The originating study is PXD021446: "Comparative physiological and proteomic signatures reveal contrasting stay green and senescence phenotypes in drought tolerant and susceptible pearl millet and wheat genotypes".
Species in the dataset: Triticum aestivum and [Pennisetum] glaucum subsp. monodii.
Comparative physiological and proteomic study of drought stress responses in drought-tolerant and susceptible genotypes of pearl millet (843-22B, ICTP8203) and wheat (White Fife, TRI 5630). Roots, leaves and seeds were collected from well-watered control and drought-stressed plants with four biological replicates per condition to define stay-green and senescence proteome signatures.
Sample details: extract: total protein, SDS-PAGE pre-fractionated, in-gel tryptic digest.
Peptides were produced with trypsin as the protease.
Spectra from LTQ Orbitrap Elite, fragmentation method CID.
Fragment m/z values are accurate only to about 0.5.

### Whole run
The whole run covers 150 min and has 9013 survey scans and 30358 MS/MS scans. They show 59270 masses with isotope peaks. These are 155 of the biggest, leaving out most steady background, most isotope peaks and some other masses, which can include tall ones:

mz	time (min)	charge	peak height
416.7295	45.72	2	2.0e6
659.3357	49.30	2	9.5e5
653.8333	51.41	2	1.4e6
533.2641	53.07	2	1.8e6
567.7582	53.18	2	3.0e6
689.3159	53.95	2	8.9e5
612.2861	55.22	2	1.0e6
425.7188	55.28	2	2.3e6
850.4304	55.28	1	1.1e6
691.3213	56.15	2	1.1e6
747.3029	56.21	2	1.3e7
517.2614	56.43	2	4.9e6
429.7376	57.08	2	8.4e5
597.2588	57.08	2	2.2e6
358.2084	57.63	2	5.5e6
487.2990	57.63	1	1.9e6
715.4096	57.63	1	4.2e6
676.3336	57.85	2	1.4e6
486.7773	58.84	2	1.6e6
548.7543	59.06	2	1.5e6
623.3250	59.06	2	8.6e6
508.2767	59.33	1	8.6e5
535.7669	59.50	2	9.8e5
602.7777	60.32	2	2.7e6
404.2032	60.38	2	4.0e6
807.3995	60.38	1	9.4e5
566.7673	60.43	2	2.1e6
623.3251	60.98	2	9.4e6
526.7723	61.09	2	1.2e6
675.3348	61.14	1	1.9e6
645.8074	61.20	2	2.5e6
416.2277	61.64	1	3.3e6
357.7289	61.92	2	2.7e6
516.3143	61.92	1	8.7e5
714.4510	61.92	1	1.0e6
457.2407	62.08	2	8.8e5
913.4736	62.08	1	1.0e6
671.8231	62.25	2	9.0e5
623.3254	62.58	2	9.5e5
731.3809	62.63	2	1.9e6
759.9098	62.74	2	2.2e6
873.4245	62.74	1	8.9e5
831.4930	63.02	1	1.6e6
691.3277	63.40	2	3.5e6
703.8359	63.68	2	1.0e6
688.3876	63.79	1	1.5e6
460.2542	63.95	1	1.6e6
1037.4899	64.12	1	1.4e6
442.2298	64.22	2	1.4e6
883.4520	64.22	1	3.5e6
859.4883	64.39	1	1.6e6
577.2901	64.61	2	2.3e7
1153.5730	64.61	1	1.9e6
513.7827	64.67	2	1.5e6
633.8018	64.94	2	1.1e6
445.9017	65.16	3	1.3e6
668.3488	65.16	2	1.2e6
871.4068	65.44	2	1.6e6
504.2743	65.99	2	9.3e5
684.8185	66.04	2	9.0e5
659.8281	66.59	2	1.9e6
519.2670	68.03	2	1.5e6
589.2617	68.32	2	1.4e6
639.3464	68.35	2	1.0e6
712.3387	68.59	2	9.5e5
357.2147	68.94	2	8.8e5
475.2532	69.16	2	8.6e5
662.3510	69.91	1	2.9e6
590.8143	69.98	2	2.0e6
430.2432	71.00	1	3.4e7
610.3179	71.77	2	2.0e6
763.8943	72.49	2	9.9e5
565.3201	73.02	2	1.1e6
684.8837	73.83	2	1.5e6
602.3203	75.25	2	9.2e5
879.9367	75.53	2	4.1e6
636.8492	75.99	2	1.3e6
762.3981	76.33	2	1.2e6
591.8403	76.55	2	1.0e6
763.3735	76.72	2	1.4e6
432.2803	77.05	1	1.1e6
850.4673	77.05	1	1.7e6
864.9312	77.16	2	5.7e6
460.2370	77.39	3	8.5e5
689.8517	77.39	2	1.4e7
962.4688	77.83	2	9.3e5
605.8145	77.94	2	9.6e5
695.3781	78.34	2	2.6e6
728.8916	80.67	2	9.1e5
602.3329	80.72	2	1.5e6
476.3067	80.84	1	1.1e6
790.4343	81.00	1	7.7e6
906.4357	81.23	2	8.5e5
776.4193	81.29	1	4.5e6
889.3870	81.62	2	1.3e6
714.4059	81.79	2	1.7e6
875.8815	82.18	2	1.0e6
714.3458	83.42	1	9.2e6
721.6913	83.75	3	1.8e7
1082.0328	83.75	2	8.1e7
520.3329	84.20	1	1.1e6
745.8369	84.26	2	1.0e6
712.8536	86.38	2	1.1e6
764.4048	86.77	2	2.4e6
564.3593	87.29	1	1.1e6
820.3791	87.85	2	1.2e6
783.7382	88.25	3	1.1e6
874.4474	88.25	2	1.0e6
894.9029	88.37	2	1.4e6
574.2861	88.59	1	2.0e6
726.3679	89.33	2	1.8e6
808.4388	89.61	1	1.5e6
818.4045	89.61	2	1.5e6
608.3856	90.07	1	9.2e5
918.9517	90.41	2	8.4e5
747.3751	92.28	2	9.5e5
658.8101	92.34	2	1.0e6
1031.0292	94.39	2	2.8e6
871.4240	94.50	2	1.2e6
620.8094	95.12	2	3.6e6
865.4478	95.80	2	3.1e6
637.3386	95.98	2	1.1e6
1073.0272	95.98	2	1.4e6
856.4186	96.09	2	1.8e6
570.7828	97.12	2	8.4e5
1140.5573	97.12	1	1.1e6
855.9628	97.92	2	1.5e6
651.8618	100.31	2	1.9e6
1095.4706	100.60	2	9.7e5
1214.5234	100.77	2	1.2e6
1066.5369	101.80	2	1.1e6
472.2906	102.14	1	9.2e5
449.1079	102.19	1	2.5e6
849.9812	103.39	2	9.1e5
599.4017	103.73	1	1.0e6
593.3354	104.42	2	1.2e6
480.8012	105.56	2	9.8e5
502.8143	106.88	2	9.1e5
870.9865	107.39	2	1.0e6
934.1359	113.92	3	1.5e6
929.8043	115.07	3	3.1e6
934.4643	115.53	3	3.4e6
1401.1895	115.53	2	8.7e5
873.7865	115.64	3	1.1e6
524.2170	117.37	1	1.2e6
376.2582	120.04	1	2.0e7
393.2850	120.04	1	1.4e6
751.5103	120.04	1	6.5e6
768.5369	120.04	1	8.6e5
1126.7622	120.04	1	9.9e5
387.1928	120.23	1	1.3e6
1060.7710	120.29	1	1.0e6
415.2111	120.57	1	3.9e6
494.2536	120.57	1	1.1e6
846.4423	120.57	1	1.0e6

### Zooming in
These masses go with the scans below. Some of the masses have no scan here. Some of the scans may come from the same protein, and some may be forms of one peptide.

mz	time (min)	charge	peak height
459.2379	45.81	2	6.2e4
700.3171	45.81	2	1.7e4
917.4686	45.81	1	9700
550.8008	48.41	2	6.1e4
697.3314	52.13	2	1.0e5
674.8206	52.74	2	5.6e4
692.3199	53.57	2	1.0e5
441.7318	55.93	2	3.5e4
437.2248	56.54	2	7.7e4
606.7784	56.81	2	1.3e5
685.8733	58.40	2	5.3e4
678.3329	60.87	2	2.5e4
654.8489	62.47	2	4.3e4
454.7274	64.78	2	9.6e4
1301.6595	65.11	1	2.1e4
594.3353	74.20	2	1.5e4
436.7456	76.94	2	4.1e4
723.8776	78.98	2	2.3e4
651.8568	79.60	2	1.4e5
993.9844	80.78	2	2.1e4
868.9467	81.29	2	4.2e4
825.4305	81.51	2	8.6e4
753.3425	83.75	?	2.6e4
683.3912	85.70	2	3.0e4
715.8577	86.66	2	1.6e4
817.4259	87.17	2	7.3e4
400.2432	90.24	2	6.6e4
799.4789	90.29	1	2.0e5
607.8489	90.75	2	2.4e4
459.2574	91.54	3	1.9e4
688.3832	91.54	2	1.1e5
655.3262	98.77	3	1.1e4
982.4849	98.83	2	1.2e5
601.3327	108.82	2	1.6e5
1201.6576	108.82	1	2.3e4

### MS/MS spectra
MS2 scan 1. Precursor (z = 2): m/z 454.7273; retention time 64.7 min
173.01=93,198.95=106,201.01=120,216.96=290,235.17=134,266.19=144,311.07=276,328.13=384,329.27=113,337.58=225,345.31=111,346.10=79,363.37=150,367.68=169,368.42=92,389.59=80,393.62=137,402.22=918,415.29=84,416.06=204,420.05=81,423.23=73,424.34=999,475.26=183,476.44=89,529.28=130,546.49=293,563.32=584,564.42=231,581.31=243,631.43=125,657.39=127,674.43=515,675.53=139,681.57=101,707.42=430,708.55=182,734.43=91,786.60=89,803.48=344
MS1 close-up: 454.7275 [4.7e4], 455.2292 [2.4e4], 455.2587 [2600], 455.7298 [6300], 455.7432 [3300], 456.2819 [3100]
Leading candidate: GVK(+43.01)FAQES (moderate) or (+43.01)-GVKFAQES (very weak)
Protein: Malate dehydrogenase (LOC123147663, A0A3B5Z5T0, Triticum aestivum)
Interpreted peaks, assuming the first:
235.17 → y2
328.13 → b3
402.22 → b7 2+
475.26 → b4
529.28 → b5-NH3
546.49 → b5
581.31 → y5
657.39 → b6-NH3
674.43 → b6
675.53 → b6 isotope
734.43 → y6-H2O
803.48 → b7

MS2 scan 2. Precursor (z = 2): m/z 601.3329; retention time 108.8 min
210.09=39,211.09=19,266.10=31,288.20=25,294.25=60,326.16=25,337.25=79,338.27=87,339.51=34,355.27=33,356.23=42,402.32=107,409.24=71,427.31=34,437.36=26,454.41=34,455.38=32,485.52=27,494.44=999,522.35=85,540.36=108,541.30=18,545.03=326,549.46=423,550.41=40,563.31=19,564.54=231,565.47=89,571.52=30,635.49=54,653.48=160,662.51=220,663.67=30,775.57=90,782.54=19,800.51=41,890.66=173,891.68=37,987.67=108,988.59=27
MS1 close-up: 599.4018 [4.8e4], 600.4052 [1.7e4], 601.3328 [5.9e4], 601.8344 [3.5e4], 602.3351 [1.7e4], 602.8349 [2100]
Leading candidate: (+42.01)-ATPDLLFNLR (very strong)
Protein: Coatomer subunit epsilon (CFC21_018615, A0A9R1J3V2, Triticum aestivum)
Interpreted peaks:
288.20 → y2
294.25 → b3-H2O
402.32 → y3
409.24 → b4-H2O
427.31 → b4
494.44 → y8 2+
522.35 → b5-H2O
540.36 → b5
541.30 → b5 isotope
545.03 → y9 2+
549.46 → y4
550.41 → y4 isotope
635.49 → b6-H2O
653.48 → b6
662.51 → y5
663.67 → y5 isotope
775.57 → y6
782.54 → b7-H2O
800.51 → b7
890.66 → y7
891.68 → y7 isotope
987.67 → y8
988.59 → y8 isotope

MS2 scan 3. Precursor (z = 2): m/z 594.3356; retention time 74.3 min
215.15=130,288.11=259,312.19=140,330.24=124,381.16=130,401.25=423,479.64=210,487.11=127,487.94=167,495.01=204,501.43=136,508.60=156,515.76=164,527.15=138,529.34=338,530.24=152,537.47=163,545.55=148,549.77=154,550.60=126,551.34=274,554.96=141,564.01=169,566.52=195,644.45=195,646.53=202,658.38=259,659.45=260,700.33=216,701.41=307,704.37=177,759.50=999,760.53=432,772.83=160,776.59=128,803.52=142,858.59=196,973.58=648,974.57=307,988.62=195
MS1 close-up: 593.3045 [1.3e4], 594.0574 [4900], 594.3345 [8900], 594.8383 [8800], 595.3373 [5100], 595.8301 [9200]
Leading candidate: ITDVTEQILR (very strong)
Protein: Eukaryotic translation initiation factor isoform 4G-1 (Q03387, Triticum aestivum)
Interpreted peaks:
215.15 → b2
288.11 → y2
312.19 → b3-H2O
330.24 → b3
401.25 → y3
529.34 → y4
658.38 → y5
659.45 → b6
759.50 → y6
760.53 → y6 isotope
858.59 → y7
973.58 → y8
974.57 → y8 isotope

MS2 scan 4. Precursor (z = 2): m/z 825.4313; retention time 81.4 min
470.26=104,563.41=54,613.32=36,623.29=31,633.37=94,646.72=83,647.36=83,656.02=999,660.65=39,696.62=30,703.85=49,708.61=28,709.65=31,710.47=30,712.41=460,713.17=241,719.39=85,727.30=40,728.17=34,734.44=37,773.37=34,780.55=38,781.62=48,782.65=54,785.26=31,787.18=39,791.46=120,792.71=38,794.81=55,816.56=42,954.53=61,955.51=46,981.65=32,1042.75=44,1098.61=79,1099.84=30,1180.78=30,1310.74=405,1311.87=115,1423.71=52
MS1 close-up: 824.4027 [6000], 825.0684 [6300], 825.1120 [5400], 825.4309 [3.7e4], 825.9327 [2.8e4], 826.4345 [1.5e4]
Leading candidate: ILLPDGSYGTYPTPR (very strong)
Protein: 12-oxo-phytodienoic acid reductase 2 (OPR2, A0A9R1MA13, Triticum aestivum)
Interpreted peaks:
470.26 → y4
633.37 → y5
646.72 → y12-H2O 2+
656.02 → y12 2+
712.41 → y13 2+
734.44 → y6
773.37 → y7-H2O
791.46 → y7
816.56 → prec-H2O 2+
954.53 → y8
955.51 → y8 isotope
1098.61 → y10
1180.78 → b11
1310.74 → y12
1311.87 → y12 isotope
1423.71 → y13

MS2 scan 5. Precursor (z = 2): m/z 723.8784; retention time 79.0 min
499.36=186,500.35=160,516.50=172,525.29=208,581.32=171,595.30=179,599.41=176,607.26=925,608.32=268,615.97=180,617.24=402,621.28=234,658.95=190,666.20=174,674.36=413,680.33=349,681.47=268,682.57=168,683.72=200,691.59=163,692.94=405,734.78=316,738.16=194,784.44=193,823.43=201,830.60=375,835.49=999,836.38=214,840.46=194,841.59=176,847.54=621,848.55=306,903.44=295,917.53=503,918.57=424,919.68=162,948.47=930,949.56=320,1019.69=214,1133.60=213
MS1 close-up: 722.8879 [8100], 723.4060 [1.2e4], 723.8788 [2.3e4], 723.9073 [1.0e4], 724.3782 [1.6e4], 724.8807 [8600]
Leading candidate: IAENALDLPEYAK (strong)
Protein: riboflavin kinase (LOC123044925, A0A3B5XXQ3, Triticum aestivum)
Interpreted peaks:
499.36 → b5
595.30 → b6-NH3
607.26 → y5
608.32 → y5 isotope
823.43 → b8-NH3
835.49 → y7
836.38 → y7 isotope
840.46 → b8
948.47 → y8
949.56 → y8 isotope
1019.69 → y9
1133.60 → y10

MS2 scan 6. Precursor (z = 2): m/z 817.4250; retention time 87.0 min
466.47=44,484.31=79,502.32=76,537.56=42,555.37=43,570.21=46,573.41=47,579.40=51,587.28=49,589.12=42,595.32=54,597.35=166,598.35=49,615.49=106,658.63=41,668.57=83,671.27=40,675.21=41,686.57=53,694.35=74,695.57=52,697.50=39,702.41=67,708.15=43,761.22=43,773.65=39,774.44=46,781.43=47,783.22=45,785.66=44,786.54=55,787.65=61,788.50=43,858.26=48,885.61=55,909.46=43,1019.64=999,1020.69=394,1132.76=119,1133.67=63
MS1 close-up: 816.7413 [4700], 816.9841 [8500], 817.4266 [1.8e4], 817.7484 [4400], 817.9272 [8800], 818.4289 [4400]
Leading candidate: LATSEIPDIVEQYR (very strong)
Protein: 12-oxo-phytodienoic acid reductase 2 (OPR2, A0A9R1MA13, Triticum aestivum)
Interpreted peaks:
466.47 → y3
484.31 → b5-H2O
502.32 → b5
595.32 → y4
597.35 → b6-H2O
598.35 → b6-H2O isotope
615.49 → b6
1019.64 → y8
1020.69 → y8 isotope
1132.76 → y9
1133.67 → y9 isotope

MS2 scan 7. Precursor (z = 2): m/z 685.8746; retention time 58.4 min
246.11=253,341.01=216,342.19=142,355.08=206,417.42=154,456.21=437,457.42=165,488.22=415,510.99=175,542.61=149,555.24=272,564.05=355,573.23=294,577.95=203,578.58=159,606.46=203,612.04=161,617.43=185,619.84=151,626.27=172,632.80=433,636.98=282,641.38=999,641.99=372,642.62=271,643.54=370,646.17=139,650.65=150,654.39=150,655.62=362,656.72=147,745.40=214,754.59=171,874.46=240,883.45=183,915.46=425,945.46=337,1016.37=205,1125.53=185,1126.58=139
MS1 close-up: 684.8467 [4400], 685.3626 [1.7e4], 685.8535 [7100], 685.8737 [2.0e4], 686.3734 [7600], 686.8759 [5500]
Leading candidate: IIQAAEQEAK(+43.01)RA (strong)
Protein: HVA22-like protein (LOC123079118, A0A9R1F747, Triticum aestivum)
Interpreted peaks:
246.11 → y2
355.08 → b3
488.22 → y4
573.23 → y10 2+
617.43 → y5
626.27 → b6
641.38 → b11 2+
745.40 → y6
874.46 → y7
883.45 → b8
945.46 → y8
1016.37 → y9
1125.53 → b10

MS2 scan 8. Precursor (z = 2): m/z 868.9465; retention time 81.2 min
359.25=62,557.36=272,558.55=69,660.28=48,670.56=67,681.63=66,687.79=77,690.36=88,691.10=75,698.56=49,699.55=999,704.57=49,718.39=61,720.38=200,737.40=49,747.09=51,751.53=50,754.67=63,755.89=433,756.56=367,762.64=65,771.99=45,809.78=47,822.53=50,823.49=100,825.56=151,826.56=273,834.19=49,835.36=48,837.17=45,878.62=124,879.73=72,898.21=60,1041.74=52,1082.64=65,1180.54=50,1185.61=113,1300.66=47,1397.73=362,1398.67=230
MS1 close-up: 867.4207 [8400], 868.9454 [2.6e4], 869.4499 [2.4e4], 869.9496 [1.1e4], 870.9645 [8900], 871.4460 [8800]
Leading candidate: ILLPDGSYGTYPTPSR (very strong)
Protein: a variant or close relative of 12-oxo-phytodienoic acid reductase 2 (OPR2, A0A9R1MA13, Triticum aestivum)
Interpreted peaks:
359.25 → y3
557.36 → y5
558.55 → y5 isotope
690.36 → y13-H2O 2+
699.55 → y13 2+
720.38 → y6
755.89 → y14 2+
878.62 → y8
879.73 → y8 isotope
1180.54 → b11
1185.61 → y11
1300.66 → y12
1397.73 → y13
1398.67 → y13 isotope

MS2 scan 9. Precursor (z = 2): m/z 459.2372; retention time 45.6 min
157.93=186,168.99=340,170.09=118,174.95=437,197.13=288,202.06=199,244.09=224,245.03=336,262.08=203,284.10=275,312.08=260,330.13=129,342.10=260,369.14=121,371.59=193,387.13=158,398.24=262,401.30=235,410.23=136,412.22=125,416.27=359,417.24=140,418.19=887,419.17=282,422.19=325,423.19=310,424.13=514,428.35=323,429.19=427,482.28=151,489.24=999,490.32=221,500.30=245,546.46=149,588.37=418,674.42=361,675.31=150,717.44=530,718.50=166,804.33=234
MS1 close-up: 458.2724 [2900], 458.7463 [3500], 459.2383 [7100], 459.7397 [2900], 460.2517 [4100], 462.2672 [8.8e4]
Leading candidate: ISEVAGADR (very strong)
Protein: Transcription factor Pur-alpha 1 (CFC21_035031, A0A9R1F504, Triticum aestivum)
Interpreted peaks:
245.03 → y5 2+
312.08 → b3-H2O
330.13 → b3
418.19 → y4
419.17 → y4 isotope
429.19 → b4
482.28 → b5-H2O
489.24 → y5
490.32 → y5 isotope
500.30 → b5
588.37 → y6
717.44 → y7
718.50 → y7 isotope
804.33 → y8

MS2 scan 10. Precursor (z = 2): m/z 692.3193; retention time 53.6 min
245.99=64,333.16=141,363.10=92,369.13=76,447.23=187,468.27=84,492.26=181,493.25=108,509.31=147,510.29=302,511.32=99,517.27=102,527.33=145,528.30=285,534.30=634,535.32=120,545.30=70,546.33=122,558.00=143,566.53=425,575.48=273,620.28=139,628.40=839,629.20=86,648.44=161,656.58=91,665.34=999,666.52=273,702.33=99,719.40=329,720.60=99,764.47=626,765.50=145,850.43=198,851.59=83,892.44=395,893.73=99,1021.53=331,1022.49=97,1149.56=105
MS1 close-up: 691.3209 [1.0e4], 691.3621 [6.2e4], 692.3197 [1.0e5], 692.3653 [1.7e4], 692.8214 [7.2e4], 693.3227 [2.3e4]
Leading candidate: AYQEQVMSNSAR (very strong)
Protein: Serine hydroxymethyltransferase (LOC123096060, A0A0C4BJE5, Triticum aestivum)
Interpreted peaks:
333.16 → y3 or y6 2+
363.10 → b3
447.23 → y4
492.26 → b4
517.27 → y5-NH3
534.30 → y5
535.32 → y5 isotope
566.53 → y10-H2O 2+
575.48 → y10 2+
620.28 → b5
665.34 → y6
666.52 → y6 isotope
702.33 → b6-NH3
719.40 → b6
720.60 → b6 isotope
764.47 → y7
765.50 → y7 isotope
850.43 → b7
851.59 → b7 isotope
892.44 → y8
1021.53 → y9
1022.49 → y9 isotope
1149.56 → y10

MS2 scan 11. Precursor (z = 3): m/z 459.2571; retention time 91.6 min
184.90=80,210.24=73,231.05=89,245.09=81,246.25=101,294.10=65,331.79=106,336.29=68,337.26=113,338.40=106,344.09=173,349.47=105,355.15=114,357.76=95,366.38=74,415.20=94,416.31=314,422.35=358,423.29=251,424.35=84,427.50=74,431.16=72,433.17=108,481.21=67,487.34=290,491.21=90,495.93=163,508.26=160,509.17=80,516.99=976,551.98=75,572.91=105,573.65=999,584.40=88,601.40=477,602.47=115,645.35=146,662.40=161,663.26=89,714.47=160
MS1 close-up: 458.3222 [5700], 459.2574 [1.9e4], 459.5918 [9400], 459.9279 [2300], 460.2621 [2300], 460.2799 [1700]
Leading candidate: DDLFK(+43.01)INAGIVK (strong)
Protein: Malate dehydrogenase (LOC123147663, A0A3B5Z5T0, Triticum aestivum)
Interpreted peaks:
231.05 → b2
246.25 → y2
331.79 → b5 2+
344.09 → b3
357.76 → y7 2+
416.31 → y4
481.21 → b8 2+
487.34 → y5
491.21 → b4
516.99 → y9 2+
573.65 → y10 2+
584.40 → y6-NH3
601.40 → y6
602.47 → y6 isotope
645.35 → b5-NH3
662.40 → b5
663.26 → b5 isotope
714.47 → y7

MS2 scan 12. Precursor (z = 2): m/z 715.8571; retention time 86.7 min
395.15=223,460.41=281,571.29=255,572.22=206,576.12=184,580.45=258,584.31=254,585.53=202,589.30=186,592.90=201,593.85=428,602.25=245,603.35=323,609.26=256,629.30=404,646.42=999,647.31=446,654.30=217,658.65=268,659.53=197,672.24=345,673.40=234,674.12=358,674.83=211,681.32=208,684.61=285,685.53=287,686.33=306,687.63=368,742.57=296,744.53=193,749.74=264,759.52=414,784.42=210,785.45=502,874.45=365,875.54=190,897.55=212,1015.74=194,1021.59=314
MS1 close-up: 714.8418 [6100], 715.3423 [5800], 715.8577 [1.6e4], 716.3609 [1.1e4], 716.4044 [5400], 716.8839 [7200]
Leading candidate: VFYFDIGENK(+43.01)R (strong)
Protein: Transcription factor Pur-alpha 1 (CFC21_035031, A0A9R1F504, Triticum aestivum)
Interpreted peaks:
460.41 → y3
589.30 → y4
592.90 → y9 2+
646.42 → y5
647.31 → y5 isotope
654.30 → b5-H2O
672.24 → b5
759.52 → y6
785.45 → b6
874.45 → y7
875.54 → y7 isotope
1021.59 → y8

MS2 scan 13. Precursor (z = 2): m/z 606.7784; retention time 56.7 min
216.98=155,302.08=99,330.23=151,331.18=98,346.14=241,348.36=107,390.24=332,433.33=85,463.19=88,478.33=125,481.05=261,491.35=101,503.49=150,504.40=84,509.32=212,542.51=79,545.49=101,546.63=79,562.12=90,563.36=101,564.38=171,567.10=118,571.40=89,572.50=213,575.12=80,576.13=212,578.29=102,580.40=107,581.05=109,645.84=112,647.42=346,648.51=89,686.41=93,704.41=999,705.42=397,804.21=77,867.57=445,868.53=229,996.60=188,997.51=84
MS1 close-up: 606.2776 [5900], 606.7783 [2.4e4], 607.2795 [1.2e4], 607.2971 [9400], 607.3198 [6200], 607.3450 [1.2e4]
Leading candidate: TDEYGGSLTNR (very strong)
Protein: 12-oxo-phytodienoic acid reductase 2 (OPR2, A0A9R1MA13, Triticum aestivum)
Interpreted peaks:
216.98 → b2
346.14 → b3
390.24 → y3
491.35 → b4-H2O
503.49 → y4
509.32 → b4
647.42 → y6
648.51 → y6 isotope
686.41 → y7-H2O
704.41 → y7
705.42 → y7 isotope
867.57 → y8
868.53 → y8 isotope
996.60 → y9
997.51 → y9 isotope

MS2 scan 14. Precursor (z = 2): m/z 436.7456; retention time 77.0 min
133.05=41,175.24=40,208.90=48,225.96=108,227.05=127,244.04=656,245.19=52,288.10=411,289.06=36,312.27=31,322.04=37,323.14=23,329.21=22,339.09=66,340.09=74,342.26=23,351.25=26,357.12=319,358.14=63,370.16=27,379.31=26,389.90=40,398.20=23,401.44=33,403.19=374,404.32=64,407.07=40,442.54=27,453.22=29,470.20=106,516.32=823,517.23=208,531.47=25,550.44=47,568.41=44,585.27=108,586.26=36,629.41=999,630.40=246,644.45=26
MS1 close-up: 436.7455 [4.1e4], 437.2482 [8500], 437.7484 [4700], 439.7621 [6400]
Leading candidate: DQLLDLR (very strong)
Protein: Eukaryotic translation initiation factor isoform 4G-1 (Q03387, Triticum aestivum)
Interpreted peaks:
225.96 → b2-H2O
227.05 → b2-NH3
244.04 → b2
288.10 → y2
329.21 → a3
339.09 → b3-H2O
340.09 → b3-NH3
357.12 → b3
358.14 → b3 isotope
403.19 → y3
404.32 → y3 isotope
453.22 → b4-NH3
470.20 → b4
516.32 → y4
517.23 → y4 isotope
585.27 → b5
586.26 → b5 isotope
629.41 → y5
630.40 → y5 isotope

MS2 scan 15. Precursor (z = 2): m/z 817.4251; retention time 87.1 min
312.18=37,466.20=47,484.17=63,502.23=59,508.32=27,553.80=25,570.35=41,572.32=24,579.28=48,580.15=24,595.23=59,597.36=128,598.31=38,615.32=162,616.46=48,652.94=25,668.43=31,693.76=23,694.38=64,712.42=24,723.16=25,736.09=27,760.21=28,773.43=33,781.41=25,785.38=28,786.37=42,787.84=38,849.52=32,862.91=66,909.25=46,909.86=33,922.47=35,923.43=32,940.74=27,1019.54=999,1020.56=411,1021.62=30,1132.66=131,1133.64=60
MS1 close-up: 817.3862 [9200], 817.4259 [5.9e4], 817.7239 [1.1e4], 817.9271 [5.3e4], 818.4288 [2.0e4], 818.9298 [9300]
Same precursor as scan 6 and at about the same time. Shared peaks include scan 6's b5, b6, y3, y4, y8 and y9.
Leading candidate: LATSEIPDIVEQYR (strong)
Protein: 12-oxo-phytodienoic acid reductase 2 (OPR2, A0A9R1MA13, Triticum aestivum)
Interpreted peaks:
466.20 → y3
484.17 → b5-H2O
502.23 → b5
595.23 → y4
597.36 → b6-H2O
615.32 → b6
616.46 → b6 isotope
712.42 → b7
1019.54 → y8
1020.56 → y8 isotope
1132.66 → y9
1133.64 → y9 isotope

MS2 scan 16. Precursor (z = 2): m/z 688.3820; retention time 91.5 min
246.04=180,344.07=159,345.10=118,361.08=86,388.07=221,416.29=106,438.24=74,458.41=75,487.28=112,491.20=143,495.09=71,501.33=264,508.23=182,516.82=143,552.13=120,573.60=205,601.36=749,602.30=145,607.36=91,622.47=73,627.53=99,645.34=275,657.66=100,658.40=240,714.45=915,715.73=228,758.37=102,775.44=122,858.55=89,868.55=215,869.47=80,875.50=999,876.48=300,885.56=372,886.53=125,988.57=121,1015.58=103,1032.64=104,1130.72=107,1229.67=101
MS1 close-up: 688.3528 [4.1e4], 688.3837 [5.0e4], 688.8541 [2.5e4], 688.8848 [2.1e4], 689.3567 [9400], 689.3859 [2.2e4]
The same neutral mass as scan 11, at another charge and at about the same time. The peaks in common include scan 11's b4, y2, y4, y5, y6, y7, y9 2+ and y10 2+.
Leading candidate: DDLFK(+43.01)INAGIVK (strong)
Protein: Malate dehydrogenase (LOC123147663, A0A3B5Z5T0, Triticum aestivum)
Interpreted peaks:
246.04 → y2
344.07 → b3
416.29 → y4
487.28 → y5
491.20 → b4
516.82 → y9 2+
573.60 → y10 2+
601.36 → y6
602.30 → y6 isotope
645.34 → b5-NH3
714.45 → y7
758.37 → b6-NH3
775.44 → b6
868.55 → y8-NH3
869.47 → y8-NH3 isotope
885.56 → y8
886.53 → y8 isotope
1015.58 → y9-NH3
1032.64 → y9
1130.72 → b10
1229.67 → b11

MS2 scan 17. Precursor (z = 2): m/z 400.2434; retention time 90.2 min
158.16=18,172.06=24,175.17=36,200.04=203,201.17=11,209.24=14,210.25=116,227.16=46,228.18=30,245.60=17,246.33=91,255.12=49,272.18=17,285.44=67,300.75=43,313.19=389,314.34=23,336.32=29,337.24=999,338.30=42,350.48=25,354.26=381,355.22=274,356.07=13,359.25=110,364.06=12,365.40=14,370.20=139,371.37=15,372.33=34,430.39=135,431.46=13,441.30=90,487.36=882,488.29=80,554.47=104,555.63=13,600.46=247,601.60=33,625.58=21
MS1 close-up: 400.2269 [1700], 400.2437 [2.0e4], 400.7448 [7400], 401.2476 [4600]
Leading candidate: (+43.01)-GVLGALAR (strong)
Protein: HVA22-like protein (LOC123079118, A0A9R1F747, Triticum aestivum)
Interpreted peaks:
172.06 → a2
175.17 → y1
200.04 → b2
246.33 → y2
300.75 → y6 2+
313.19 → b3
350.48 → y7 2+
359.25 → y3
370.20 → b4
371.37 → b4 isotope
430.39 → y4
431.46 → y4 isotope
441.30 → b5
487.36 → y5
488.29 → y5 isotope
554.47 → b6
555.63 → b6 isotope
600.46 → y6
601.60 → y6 isotope

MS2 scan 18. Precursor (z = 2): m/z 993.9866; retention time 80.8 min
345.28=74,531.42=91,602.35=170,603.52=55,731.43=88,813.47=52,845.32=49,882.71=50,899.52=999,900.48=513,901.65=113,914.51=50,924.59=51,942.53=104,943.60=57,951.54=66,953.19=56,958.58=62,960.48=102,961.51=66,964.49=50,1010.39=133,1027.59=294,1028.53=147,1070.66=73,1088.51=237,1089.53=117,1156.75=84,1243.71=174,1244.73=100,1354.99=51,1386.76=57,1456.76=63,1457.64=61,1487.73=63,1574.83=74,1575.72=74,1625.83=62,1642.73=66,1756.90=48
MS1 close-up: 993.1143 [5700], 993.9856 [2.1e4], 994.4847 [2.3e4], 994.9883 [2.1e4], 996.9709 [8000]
Leading candidate: ALDISDESEQPAEASVLGR (very strong)
Protein: UDENN domain-containing protein (LOC123078440, A0A3B6GSK3, Triticum aestivum)
Interpreted peaks:
345.28 → y3
531.42 → y5
602.35 → y6
603.52 → y6 isotope
731.43 → y7
813.47 → b8-H2O
899.52 → y9
900.48 → y9 isotope
942.53 → b9-H2O
943.60 → b9-H2O isotope
958.58 → y18 2+
960.48 → b9
961.51 → b9 isotope
1027.59 → y10
1028.53 → y10 isotope
1088.51 → b10
1089.53 → b10 isotope
1156.75 → y11
1243.71 → y12
1244.73 → y12 isotope
1456.76 → b14
1457.64 → b14 isotope
1487.73 → y14
1574.83 → y15
1575.72 → y15 isotope
1625.83 → b16-NH3
1642.73 → b16

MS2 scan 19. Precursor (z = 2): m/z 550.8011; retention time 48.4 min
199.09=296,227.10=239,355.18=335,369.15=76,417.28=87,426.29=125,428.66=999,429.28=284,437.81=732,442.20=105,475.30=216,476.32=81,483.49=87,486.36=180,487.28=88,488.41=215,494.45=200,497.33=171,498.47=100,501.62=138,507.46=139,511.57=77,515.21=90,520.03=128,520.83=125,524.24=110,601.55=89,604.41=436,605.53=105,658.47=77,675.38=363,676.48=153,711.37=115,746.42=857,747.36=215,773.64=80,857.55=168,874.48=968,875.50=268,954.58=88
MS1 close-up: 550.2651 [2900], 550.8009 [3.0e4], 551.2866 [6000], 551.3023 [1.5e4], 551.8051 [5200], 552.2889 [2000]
Compared with scan 7, this peptide measures about 270.15 Da lighter. The peaks in common include scan 7's b3. Moved by the same mass, divided by the ion's charge: scan 7's y6 to 475.30 (y4 here), y7 to 604.41 (y5 here), y8 to 675.38 (y6 here), y9 to 746.42 (y7 here), y10 2+ to 437.81 (y8 2+ here).
Leading candidate: IIQAAEQEAK (very strong)
Protein: HVA22-like protein (LOC123079118, A0A9R1F747, Triticum aestivum)
Interpreted peaks:
227.10 → b2
355.18 → b3
426.29 → b4
437.81 → y8 2+
475.30 → y4
476.32 → y4 isotope
494.45 → y9 2+
497.33 → b5
604.41 → y5
605.53 → y5 isotope
658.47 → y6-NH3
675.38 → y6
676.48 → y6 isotope
746.42 → y7
747.36 → y7 isotope
874.48 → y8
875.50 → y8 isotope
954.58 → b9

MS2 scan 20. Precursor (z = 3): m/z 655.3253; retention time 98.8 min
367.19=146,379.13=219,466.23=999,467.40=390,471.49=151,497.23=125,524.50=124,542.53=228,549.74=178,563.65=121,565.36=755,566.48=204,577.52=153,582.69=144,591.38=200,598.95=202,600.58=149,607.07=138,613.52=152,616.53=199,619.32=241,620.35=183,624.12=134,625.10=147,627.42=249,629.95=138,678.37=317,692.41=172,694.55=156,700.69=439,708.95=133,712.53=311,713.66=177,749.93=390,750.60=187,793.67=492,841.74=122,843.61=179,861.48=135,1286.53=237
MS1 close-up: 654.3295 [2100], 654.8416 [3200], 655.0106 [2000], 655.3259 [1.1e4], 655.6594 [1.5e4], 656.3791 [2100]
Leading candidate: ELGLEAVESGDADLVSFGR (very strong)
Protein: 12-oxo-phytodienoic acid reductase 2 (OPR2, A0A9R1MA13, Triticum aestivum)
Interpreted peaks:
379.13 → y3
466.23 → y4
467.40 → y4 isotope
565.36 → y5
566.48 → y5 isotope
577.52 → b12-H2O 2+
613.52 → b6
678.37 → y6
700.69 → b14 2+
749.93 → b15 2+
793.67 → b16 2+ or y7
861.48 → y17 2+
1286.53 → b13

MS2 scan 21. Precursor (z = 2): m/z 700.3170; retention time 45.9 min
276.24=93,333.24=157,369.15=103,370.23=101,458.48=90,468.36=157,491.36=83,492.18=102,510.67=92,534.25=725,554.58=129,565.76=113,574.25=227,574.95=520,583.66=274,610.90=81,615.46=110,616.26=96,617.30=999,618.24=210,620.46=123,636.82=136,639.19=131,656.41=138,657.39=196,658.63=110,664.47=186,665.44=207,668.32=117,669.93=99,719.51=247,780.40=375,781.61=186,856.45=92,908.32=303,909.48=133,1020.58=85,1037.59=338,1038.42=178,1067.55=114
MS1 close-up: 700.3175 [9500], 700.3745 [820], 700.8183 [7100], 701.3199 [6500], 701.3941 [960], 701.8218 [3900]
Relative to scan 10, the neutral mass is about 16.00 Da heavier. Recurring here: scan 10's b4, b5, b6 and y5. Shifted by that mass, divided by the ion's charge: that scan's y7 to 780.40, y8 to 908.32, y9 to 1037.59, y10 2+ to 583.66.
Leading candidate: AYQEQVM(+15.99)SNSAR (very strong)
Protein: Serine hydroxymethyltransferase (LOC123096060, A0A0C4BJE5, Triticum aestivum)
Interpreted peaks:
333.24 → y3
492.18 → b4
534.25 → y5
583.66 → y10 2+
620.46 → b5
719.51 → b6
780.40 → y7
908.32 → y8
909.48 → y8 isotope
1020.58 → y9-NH3
1037.59 → y9
1038.42 → y9 isotope
1067.55 → b9

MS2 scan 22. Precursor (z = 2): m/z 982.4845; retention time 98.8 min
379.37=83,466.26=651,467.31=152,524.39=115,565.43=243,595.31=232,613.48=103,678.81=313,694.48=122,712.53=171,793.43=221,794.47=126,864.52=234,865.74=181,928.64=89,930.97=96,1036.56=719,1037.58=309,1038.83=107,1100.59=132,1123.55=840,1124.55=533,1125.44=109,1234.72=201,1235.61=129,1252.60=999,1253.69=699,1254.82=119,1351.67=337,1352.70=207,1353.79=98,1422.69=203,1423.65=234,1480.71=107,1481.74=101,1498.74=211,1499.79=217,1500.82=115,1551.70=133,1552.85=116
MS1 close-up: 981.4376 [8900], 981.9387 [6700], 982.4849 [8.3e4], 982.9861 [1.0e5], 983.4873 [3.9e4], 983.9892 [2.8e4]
The same neutral mass as scan 20, in a different charge state and at about the same time. Recurring here: scan 20's b6, y3, y4 and y5.
Leading candidate: ELGLEAVESGDADLVSFGR (very strong)
Protein: 12-oxo-phytodienoic acid reductase 2 (OPR2, A0A9R1MA13, Triticum aestivum)
Interpreted peaks:
379.37 → y3
466.26 → y4
467.31 → y4 isotope
524.39 → b5-H2O
565.43 → y5
595.31 → b6-H2O
613.48 → b6
694.48 → b7-H2O
712.53 → b7
793.43 → y7
794.47 → y7 isotope
864.52 → y8
1036.56 → y10
1037.58 → y10 isotope
1100.59 → b11
1123.55 → y11
1124.55 → y11 isotope
1252.60 → y12
1253.69 → y12 isotope
1351.67 → y13
1352.70 → y13 isotope
1422.69 → y14
1480.71 → b15-H2O
1481.74 → b15-H2O isotope
1498.74 → b15
1499.79 → b15 isotope
1551.70 → y15
1552.85 → y15 isotope

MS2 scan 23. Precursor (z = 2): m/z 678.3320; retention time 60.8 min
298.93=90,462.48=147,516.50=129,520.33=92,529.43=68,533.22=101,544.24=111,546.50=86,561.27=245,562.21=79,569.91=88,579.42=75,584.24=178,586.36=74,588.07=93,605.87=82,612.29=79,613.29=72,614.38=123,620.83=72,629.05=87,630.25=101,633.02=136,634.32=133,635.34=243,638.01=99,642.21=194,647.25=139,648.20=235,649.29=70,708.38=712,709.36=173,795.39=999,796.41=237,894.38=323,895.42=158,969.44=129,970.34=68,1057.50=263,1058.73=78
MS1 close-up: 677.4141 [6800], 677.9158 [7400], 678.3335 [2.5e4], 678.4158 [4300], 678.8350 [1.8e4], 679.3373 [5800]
Leading candidate: IGQYVSPGYSER (strong)
Protein: HVA22-like protein (LOC123079118, A0A9R1F747, Triticum aestivum)
Interpreted peaks:
529.43 → y9 2+
533.22 → a5
544.24 → b5-NH3
561.27 → b5
562.21 → b5 isotope
630.25 → b6-H2O
648.20 → b6
649.29 → b6 isotope
708.38 → y6
709.36 → y6 isotope
795.39 → y7
796.41 → y7 isotope
894.38 → y8
895.42 → y8 isotope
1057.50 → y9

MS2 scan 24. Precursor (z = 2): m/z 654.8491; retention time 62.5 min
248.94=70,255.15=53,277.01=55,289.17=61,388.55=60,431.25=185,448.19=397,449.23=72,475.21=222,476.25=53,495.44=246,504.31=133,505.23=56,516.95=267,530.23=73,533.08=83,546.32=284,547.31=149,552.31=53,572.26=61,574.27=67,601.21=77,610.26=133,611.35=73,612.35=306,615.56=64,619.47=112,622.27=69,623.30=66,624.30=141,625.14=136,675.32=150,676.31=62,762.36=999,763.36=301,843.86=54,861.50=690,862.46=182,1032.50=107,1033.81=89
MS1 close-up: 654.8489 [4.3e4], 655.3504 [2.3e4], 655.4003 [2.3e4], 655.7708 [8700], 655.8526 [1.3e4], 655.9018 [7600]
Leading candidate: YLK(+43.01)VSEASVNR (strong)
Protein: Transcription factor Pur-alpha 1 (CFC21_035031, A0A9R1F504, Triticum aestivum)
Interpreted peaks:
277.01 → b2
289.17 → y2
431.25 → b3-NH3
448.19 → b3
449.23 → b3 isotope
475.21 → y4
476.25 → y4 isotope
516.95 → y9 2+
530.23 → b4-NH3
546.32 → y5
547.31 → b4
675.32 → y6
676.31 → y6 isotope
762.36 → y7
861.50 → y8
862.46 → y8 isotope
1032.50 → y9

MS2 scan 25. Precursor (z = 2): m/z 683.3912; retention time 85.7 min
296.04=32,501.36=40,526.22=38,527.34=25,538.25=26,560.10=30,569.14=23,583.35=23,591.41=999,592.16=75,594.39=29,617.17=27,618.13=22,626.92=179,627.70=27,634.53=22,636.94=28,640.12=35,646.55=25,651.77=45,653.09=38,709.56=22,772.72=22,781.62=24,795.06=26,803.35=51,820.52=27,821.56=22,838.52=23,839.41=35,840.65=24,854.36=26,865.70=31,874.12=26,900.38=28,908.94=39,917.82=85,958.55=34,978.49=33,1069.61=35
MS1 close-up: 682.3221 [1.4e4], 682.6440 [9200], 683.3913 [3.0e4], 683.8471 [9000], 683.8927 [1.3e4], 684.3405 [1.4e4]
Leading candidate: (+42.01)-AAPPSQASLLLQK (strong)
Protein: E2 ubiquitin-conjugating enzyme (CFC21_007674, A0A9R1DEL5, Triticum aestivum)
Interpreted peaks:
501.36 → y4
591.41 → y11 2+
594.39 → b6
626.92 → y12 2+
978.49 → b10

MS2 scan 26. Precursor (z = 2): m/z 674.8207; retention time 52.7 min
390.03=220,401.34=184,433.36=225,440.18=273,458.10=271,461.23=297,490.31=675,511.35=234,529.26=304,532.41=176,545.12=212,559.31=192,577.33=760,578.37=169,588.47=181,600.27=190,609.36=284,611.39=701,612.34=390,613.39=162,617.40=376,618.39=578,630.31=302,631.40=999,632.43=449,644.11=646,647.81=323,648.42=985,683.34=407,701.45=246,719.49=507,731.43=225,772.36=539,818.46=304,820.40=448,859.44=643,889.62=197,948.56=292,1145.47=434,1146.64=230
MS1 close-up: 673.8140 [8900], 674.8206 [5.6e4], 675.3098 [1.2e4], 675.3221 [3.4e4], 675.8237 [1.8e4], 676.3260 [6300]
Leading candidate: (+42.01)-AEGTGATAASGSAAGK (very strong)
Protein: UspA domain-containing protein (A0A3B6MMT4, Triticum aestivum)
Interpreted peaks:
401.34 → b4
433.36 → y5
440.18 → b5-H2O
458.10 → b5
490.31 → y6
511.35 → b6-H2O
529.26 → b6
559.31 → y7-H2O
577.33 → y7
578.37 → y7 isotope
609.36 → y15-H2O 2+
618.39 → y15 2+
630.31 → b7
648.42 → y8
683.34 → b8-H2O
701.45 → b8 or y9-H2O
719.49 → y9
772.36 → b9
820.40 → y10
859.44 → b10
948.56 → y12
1145.47 → b14
1146.64 → b14 isotope

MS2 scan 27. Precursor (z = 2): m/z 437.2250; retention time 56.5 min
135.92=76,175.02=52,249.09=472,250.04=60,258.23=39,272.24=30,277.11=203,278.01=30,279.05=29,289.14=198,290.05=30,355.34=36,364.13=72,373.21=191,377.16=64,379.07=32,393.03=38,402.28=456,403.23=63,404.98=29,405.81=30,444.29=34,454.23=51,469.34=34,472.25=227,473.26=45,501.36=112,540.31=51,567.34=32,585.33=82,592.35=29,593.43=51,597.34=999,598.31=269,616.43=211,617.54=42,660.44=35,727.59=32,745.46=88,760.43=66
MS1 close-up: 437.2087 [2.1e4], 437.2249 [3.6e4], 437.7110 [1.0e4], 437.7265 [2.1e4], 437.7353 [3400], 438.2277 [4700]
Leading candidate: GAEDVLNR (moderate) or EQDVLNR (very weak)
Protein: PH domain-containing protein (LOC123058207, A0A3B5Y2P3, Triticum aestivum), if the peptide is right
Interpreted peaks, assuming the first:
175.02 → y1
258.23 → b3
272.24 → y2-NH3
289.14 → y2
373.21 → b4
402.28 → y3
403.23 → y3 isotope
444.29 → a5
454.23 → b5-H2O
472.25 → b5
473.26 → b5 isotope
501.36 → y4
567.34 → b6-H2O
585.33 → b6
616.43 → y5
617.54 → y5 isotope
745.46 → y6

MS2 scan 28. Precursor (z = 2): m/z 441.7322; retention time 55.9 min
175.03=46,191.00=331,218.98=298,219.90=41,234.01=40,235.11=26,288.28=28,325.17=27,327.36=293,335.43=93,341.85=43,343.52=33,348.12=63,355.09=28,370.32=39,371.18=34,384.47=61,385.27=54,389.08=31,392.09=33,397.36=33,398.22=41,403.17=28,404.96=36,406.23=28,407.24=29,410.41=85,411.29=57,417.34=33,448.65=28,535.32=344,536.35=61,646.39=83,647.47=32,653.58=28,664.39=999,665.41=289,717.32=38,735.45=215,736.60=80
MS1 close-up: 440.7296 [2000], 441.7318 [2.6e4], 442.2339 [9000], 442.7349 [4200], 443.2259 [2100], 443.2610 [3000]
Leading candidate: FAESLTSK (very strong)
Protein: Serine hydroxymethyltransferase (LOC123096060, A0A0C4BJE5, Triticum aestivum)
Interpreted peaks:
191.00 → a2
218.98 → b2
335.43 → y3
348.12 → b3
407.24 → a4
417.34 → b4-H2O
535.32 → y5
536.35 → y5 isotope
646.39 → y6-H2O
664.39 → y6
665.41 → y6 isotope
717.32 → y7-H2O
735.45 → y7
736.60 → y7 isotope

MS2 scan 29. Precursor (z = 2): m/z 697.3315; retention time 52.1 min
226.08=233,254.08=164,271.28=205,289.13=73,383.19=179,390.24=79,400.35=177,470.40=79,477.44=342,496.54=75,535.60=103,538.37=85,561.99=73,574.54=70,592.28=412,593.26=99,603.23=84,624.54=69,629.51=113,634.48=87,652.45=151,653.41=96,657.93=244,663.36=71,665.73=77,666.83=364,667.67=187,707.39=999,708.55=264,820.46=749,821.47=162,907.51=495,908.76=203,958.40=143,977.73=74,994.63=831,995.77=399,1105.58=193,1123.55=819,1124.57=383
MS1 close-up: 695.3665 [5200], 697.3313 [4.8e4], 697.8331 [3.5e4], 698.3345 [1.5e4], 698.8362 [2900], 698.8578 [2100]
Leading candidate: K(+43.01)VESSIDDSTGGR (moderate) or (+43.01)-KVESSIDDSTGGR (very weak)
Protein: Beta-mannosidase (CFC21_007286, A0A9R1DDU0, Triticum aestivum)
Interpreted peaks, assuming the first:
271.28 → b2
289.13 → y3
383.19 → b3-NH3
390.24 → y4
400.35 → b3
470.40 → b4-NH3
477.44 → y5
574.54 → b5
592.28 → y6
593.26 → y6 isotope
707.39 → y7
708.55 → y7 isotope
820.46 → y8
821.47 → y8 isotope
907.51 → y9
994.63 → y10
995.77 → y10 isotope
1105.58 → b10
1123.55 → y11
1124.57 → y11 isotope

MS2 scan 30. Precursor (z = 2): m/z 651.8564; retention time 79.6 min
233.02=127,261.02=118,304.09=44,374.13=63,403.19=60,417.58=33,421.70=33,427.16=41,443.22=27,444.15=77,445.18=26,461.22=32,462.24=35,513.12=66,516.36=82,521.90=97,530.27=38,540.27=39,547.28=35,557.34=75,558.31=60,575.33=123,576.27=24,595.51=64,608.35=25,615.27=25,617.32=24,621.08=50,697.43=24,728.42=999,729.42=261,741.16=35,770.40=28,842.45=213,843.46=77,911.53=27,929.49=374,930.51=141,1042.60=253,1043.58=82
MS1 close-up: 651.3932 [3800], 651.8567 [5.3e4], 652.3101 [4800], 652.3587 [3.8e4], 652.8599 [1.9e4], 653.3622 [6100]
Leading candidate: LFISNPDLVER (very strong)
Protein: 12-oxo-phytodienoic acid reductase 2 (OPR2, A0A9R1MA13, Triticum aestivum)
Interpreted peaks:
261.02 → b2
304.09 → y2
374.13 → b3
403.19 → y3
421.70 → y7 2+
443.22 → b4-H2O
461.22 → b4
516.36 → y4
521.90 → y9 2+
557.34 → b5-H2O
575.33 → b5
576.27 → b5 isotope
595.51 → y10 2+
728.42 → y6
729.42 → y6 isotope
770.40 → b7-NH3
842.45 → y7
843.46 → y7 isotope
911.53 → y8-H2O
929.49 → y8
930.51 → y8 isotope
1042.60 → y9
1043.58 → y9 isotope

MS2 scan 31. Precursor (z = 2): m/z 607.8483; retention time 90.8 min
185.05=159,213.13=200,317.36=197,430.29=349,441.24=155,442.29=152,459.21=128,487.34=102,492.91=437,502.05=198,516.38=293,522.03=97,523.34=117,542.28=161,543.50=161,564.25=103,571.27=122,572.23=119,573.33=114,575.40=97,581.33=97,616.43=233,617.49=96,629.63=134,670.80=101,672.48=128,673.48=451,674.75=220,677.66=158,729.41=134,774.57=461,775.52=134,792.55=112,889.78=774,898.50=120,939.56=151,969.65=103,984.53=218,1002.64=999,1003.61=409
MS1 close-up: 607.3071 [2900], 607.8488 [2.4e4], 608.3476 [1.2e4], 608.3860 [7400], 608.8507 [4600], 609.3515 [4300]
Leading candidate: LVLDTGWLAAR (very strong)
Protein: Beta-mannosidase (CFC21_007286, A0A9R1DDU0, Triticum aestivum)
Interpreted peaks:
185.05 → a2
213.13 → b2
317.36 → y3
430.29 → y4
441.24 → b4
492.91 → y9-H2O 2+
502.05 → y9 2+
542.28 → b5
581.33 → b6-H2O
616.43 → y5
617.49 → y5 isotope
673.48 → y6
774.57 → y7
775.52 → y7 isotope
889.78 → y8
898.50 → b8
969.65 → b9
984.53 → y9-H2O
1002.64 → y9
1003.61 → y9 isotope

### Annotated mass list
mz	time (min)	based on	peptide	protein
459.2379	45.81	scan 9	ISEVAGADR	Transcription factor Pur-alpha 1 (A0A9R1F504)
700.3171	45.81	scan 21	AYQEQVM(+15.99)SNSAR	Serine hydroxymethyltransferase (A0A0C4BJE5)
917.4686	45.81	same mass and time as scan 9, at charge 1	ISEVAGADR	Transcription factor Pur-alpha 1 (A0A9R1F504)
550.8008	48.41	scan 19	IIQAAEQEAK	HVA22-like protein (A0A9R1F747)
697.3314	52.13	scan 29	K(+43.01)VESSIDDSTGGR (site uncertain)	Beta-mannosidase (A0A9R1DDU0)
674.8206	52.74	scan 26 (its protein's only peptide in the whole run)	(+42.01)-AEGTGATAASGSAAGK	UspA domain-containing protein (A0A3B6MMT4) (rests on one peptide)
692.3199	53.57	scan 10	AYQEQVMSNSAR	Serine hydroxymethyltransferase (A0A0C4BJE5)
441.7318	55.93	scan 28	FAESLTSK	Serine hydroxymethyltransferase (A0A0C4BJE5)
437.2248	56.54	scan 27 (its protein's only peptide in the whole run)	GAEDVLNR (uncertain)	PH domain-containing protein (A0A3B5Y2P3), if the peptide is right (rests on one peptide)
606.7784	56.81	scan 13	TDEYGGSLTNR	OPR2
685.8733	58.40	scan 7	IIQAAEQEAK(+43.01)RA	HVA22-like protein (A0A9R1F747)
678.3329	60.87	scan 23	IGQYVSPGYSER	HVA22-like protein (A0A9R1F747)
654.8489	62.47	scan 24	YLK(+43.01)VSEASVNR	Transcription factor Pur-alpha 1 (A0A9R1F504)
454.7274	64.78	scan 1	GVK(+43.01)FAQES (site uncertain)	Malate dehydrogenase (A0A3B5Z5T0)
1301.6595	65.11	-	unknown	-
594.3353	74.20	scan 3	ITDVTEQILR	Eukaryotic translation initiation factor isoform 4G-1 (Q03387)
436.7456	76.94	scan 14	DQLLDLR	Eukaryotic translation initiation factor isoform 4G-1 (Q03387)
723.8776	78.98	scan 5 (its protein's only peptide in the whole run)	IAENALDLPEYAK	riboflavin kinase (A0A3B5XXQ3) (rests on one peptide)
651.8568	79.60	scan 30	LFISNPDLVER	OPR2
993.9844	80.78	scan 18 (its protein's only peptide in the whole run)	ALDISDESEQPAEASVLGR	UDENN domain-containing protein (A0A3B6GSK3) (rests on one peptide)
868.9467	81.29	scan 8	ILLPDGSYGTYPTPSR	a variant or close relative of OPR2
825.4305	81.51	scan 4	ILLPDGSYGTYPTPR	OPR2
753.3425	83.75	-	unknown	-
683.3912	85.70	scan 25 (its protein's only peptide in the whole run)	(+42.01)-AAPPSQASLLLQK	E2 ubiquitin-conjugating enzyme (A0A9R1DEL5) (rests on one peptide)
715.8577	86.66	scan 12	VFYFDIGENK(+43.01)R	Transcription factor Pur-alpha 1 (A0A9R1F504)
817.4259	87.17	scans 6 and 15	LATSEIPDIVEQYR	OPR2
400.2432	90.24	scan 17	(+43.01)-GVLGALAR	HVA22-like protein (A0A9R1F747)
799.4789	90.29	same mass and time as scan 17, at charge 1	(+43.01)-GVLGALAR	HVA22-like protein (A0A9R1F747)
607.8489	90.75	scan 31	LVLDTGWLAAR	Beta-mannosidase (A0A9R1DDU0)
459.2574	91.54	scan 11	DDLFK(+43.01)INAGIVK	Malate dehydrogenase (A0A3B5Z5T0)
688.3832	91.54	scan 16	DDLFK(+43.01)INAGIVK	Malate dehydrogenase (A0A3B5Z5T0)
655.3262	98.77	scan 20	ELGLEAVESGDADLVSFGR	OPR2
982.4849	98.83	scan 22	ELGLEAVESGDADLVSFGR	OPR2
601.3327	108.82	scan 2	(+42.01)-ATPDLLFNLR	Coatomer subunit epsilon (A0A9R1J3V2)
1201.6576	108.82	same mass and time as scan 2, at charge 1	(+42.01)-ATPDLLFNLR	Coatomer subunit epsilon (A0A9R1J3V2)

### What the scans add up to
- Scans 1, 11 and 16: 2 peptides of Malate dehydrogenase (LOC123147663, A0A3B5Z5T0, Triticum aestivum). These scans cover residues 114-125 and 334-341 of its 341 residues.
- Scans 3 and 14: 2 peptides of Eukaryotic translation initiation factor isoform 4G-1 (Q03387, Triticum aestivum). These scans cover residues 69-75 and 77-86 of its 788 residues.
- Scans 4, 6, 8, 13, 15, 20, 22 and 30: 6 peptides of 12-oxo-phytodienoic acid reductase 2 (OPR2, A0A9R1MA13, Triticum aestivum) or of its close relatives.
- Scans 7, 17, 19 and 23: 4 peptides of HVA22-like protein (LOC123079118, A0A9R1F747, Triticum aestivum). These scans cover residues 2-9, 103-114 and 145-156 of its 156 residues.
- Scans 9, 12 and 24: 3 peptides of Transcription factor Pur-alpha 1 (CFC21_035031, A0A9R1F504, Triticum aestivum). These scans cover residues 112-122, 125-135 and 253-261 of its 305 residues.
- Scans 10, 21 and 28: 2 peptides of Serine hydroxymethyltransferase (LOC123096060, A0A0C4BJE5, Triticum aestivum). These scans cover residues 347-366 of its 510 residues.
- Scans 29 and 31: 2 peptides of Beta-mannosidase (CFC21_007286, A0A9R1DDU0, Triticum aestivum). These scans cover residues 14-24 and 337-349 of its 980 residues.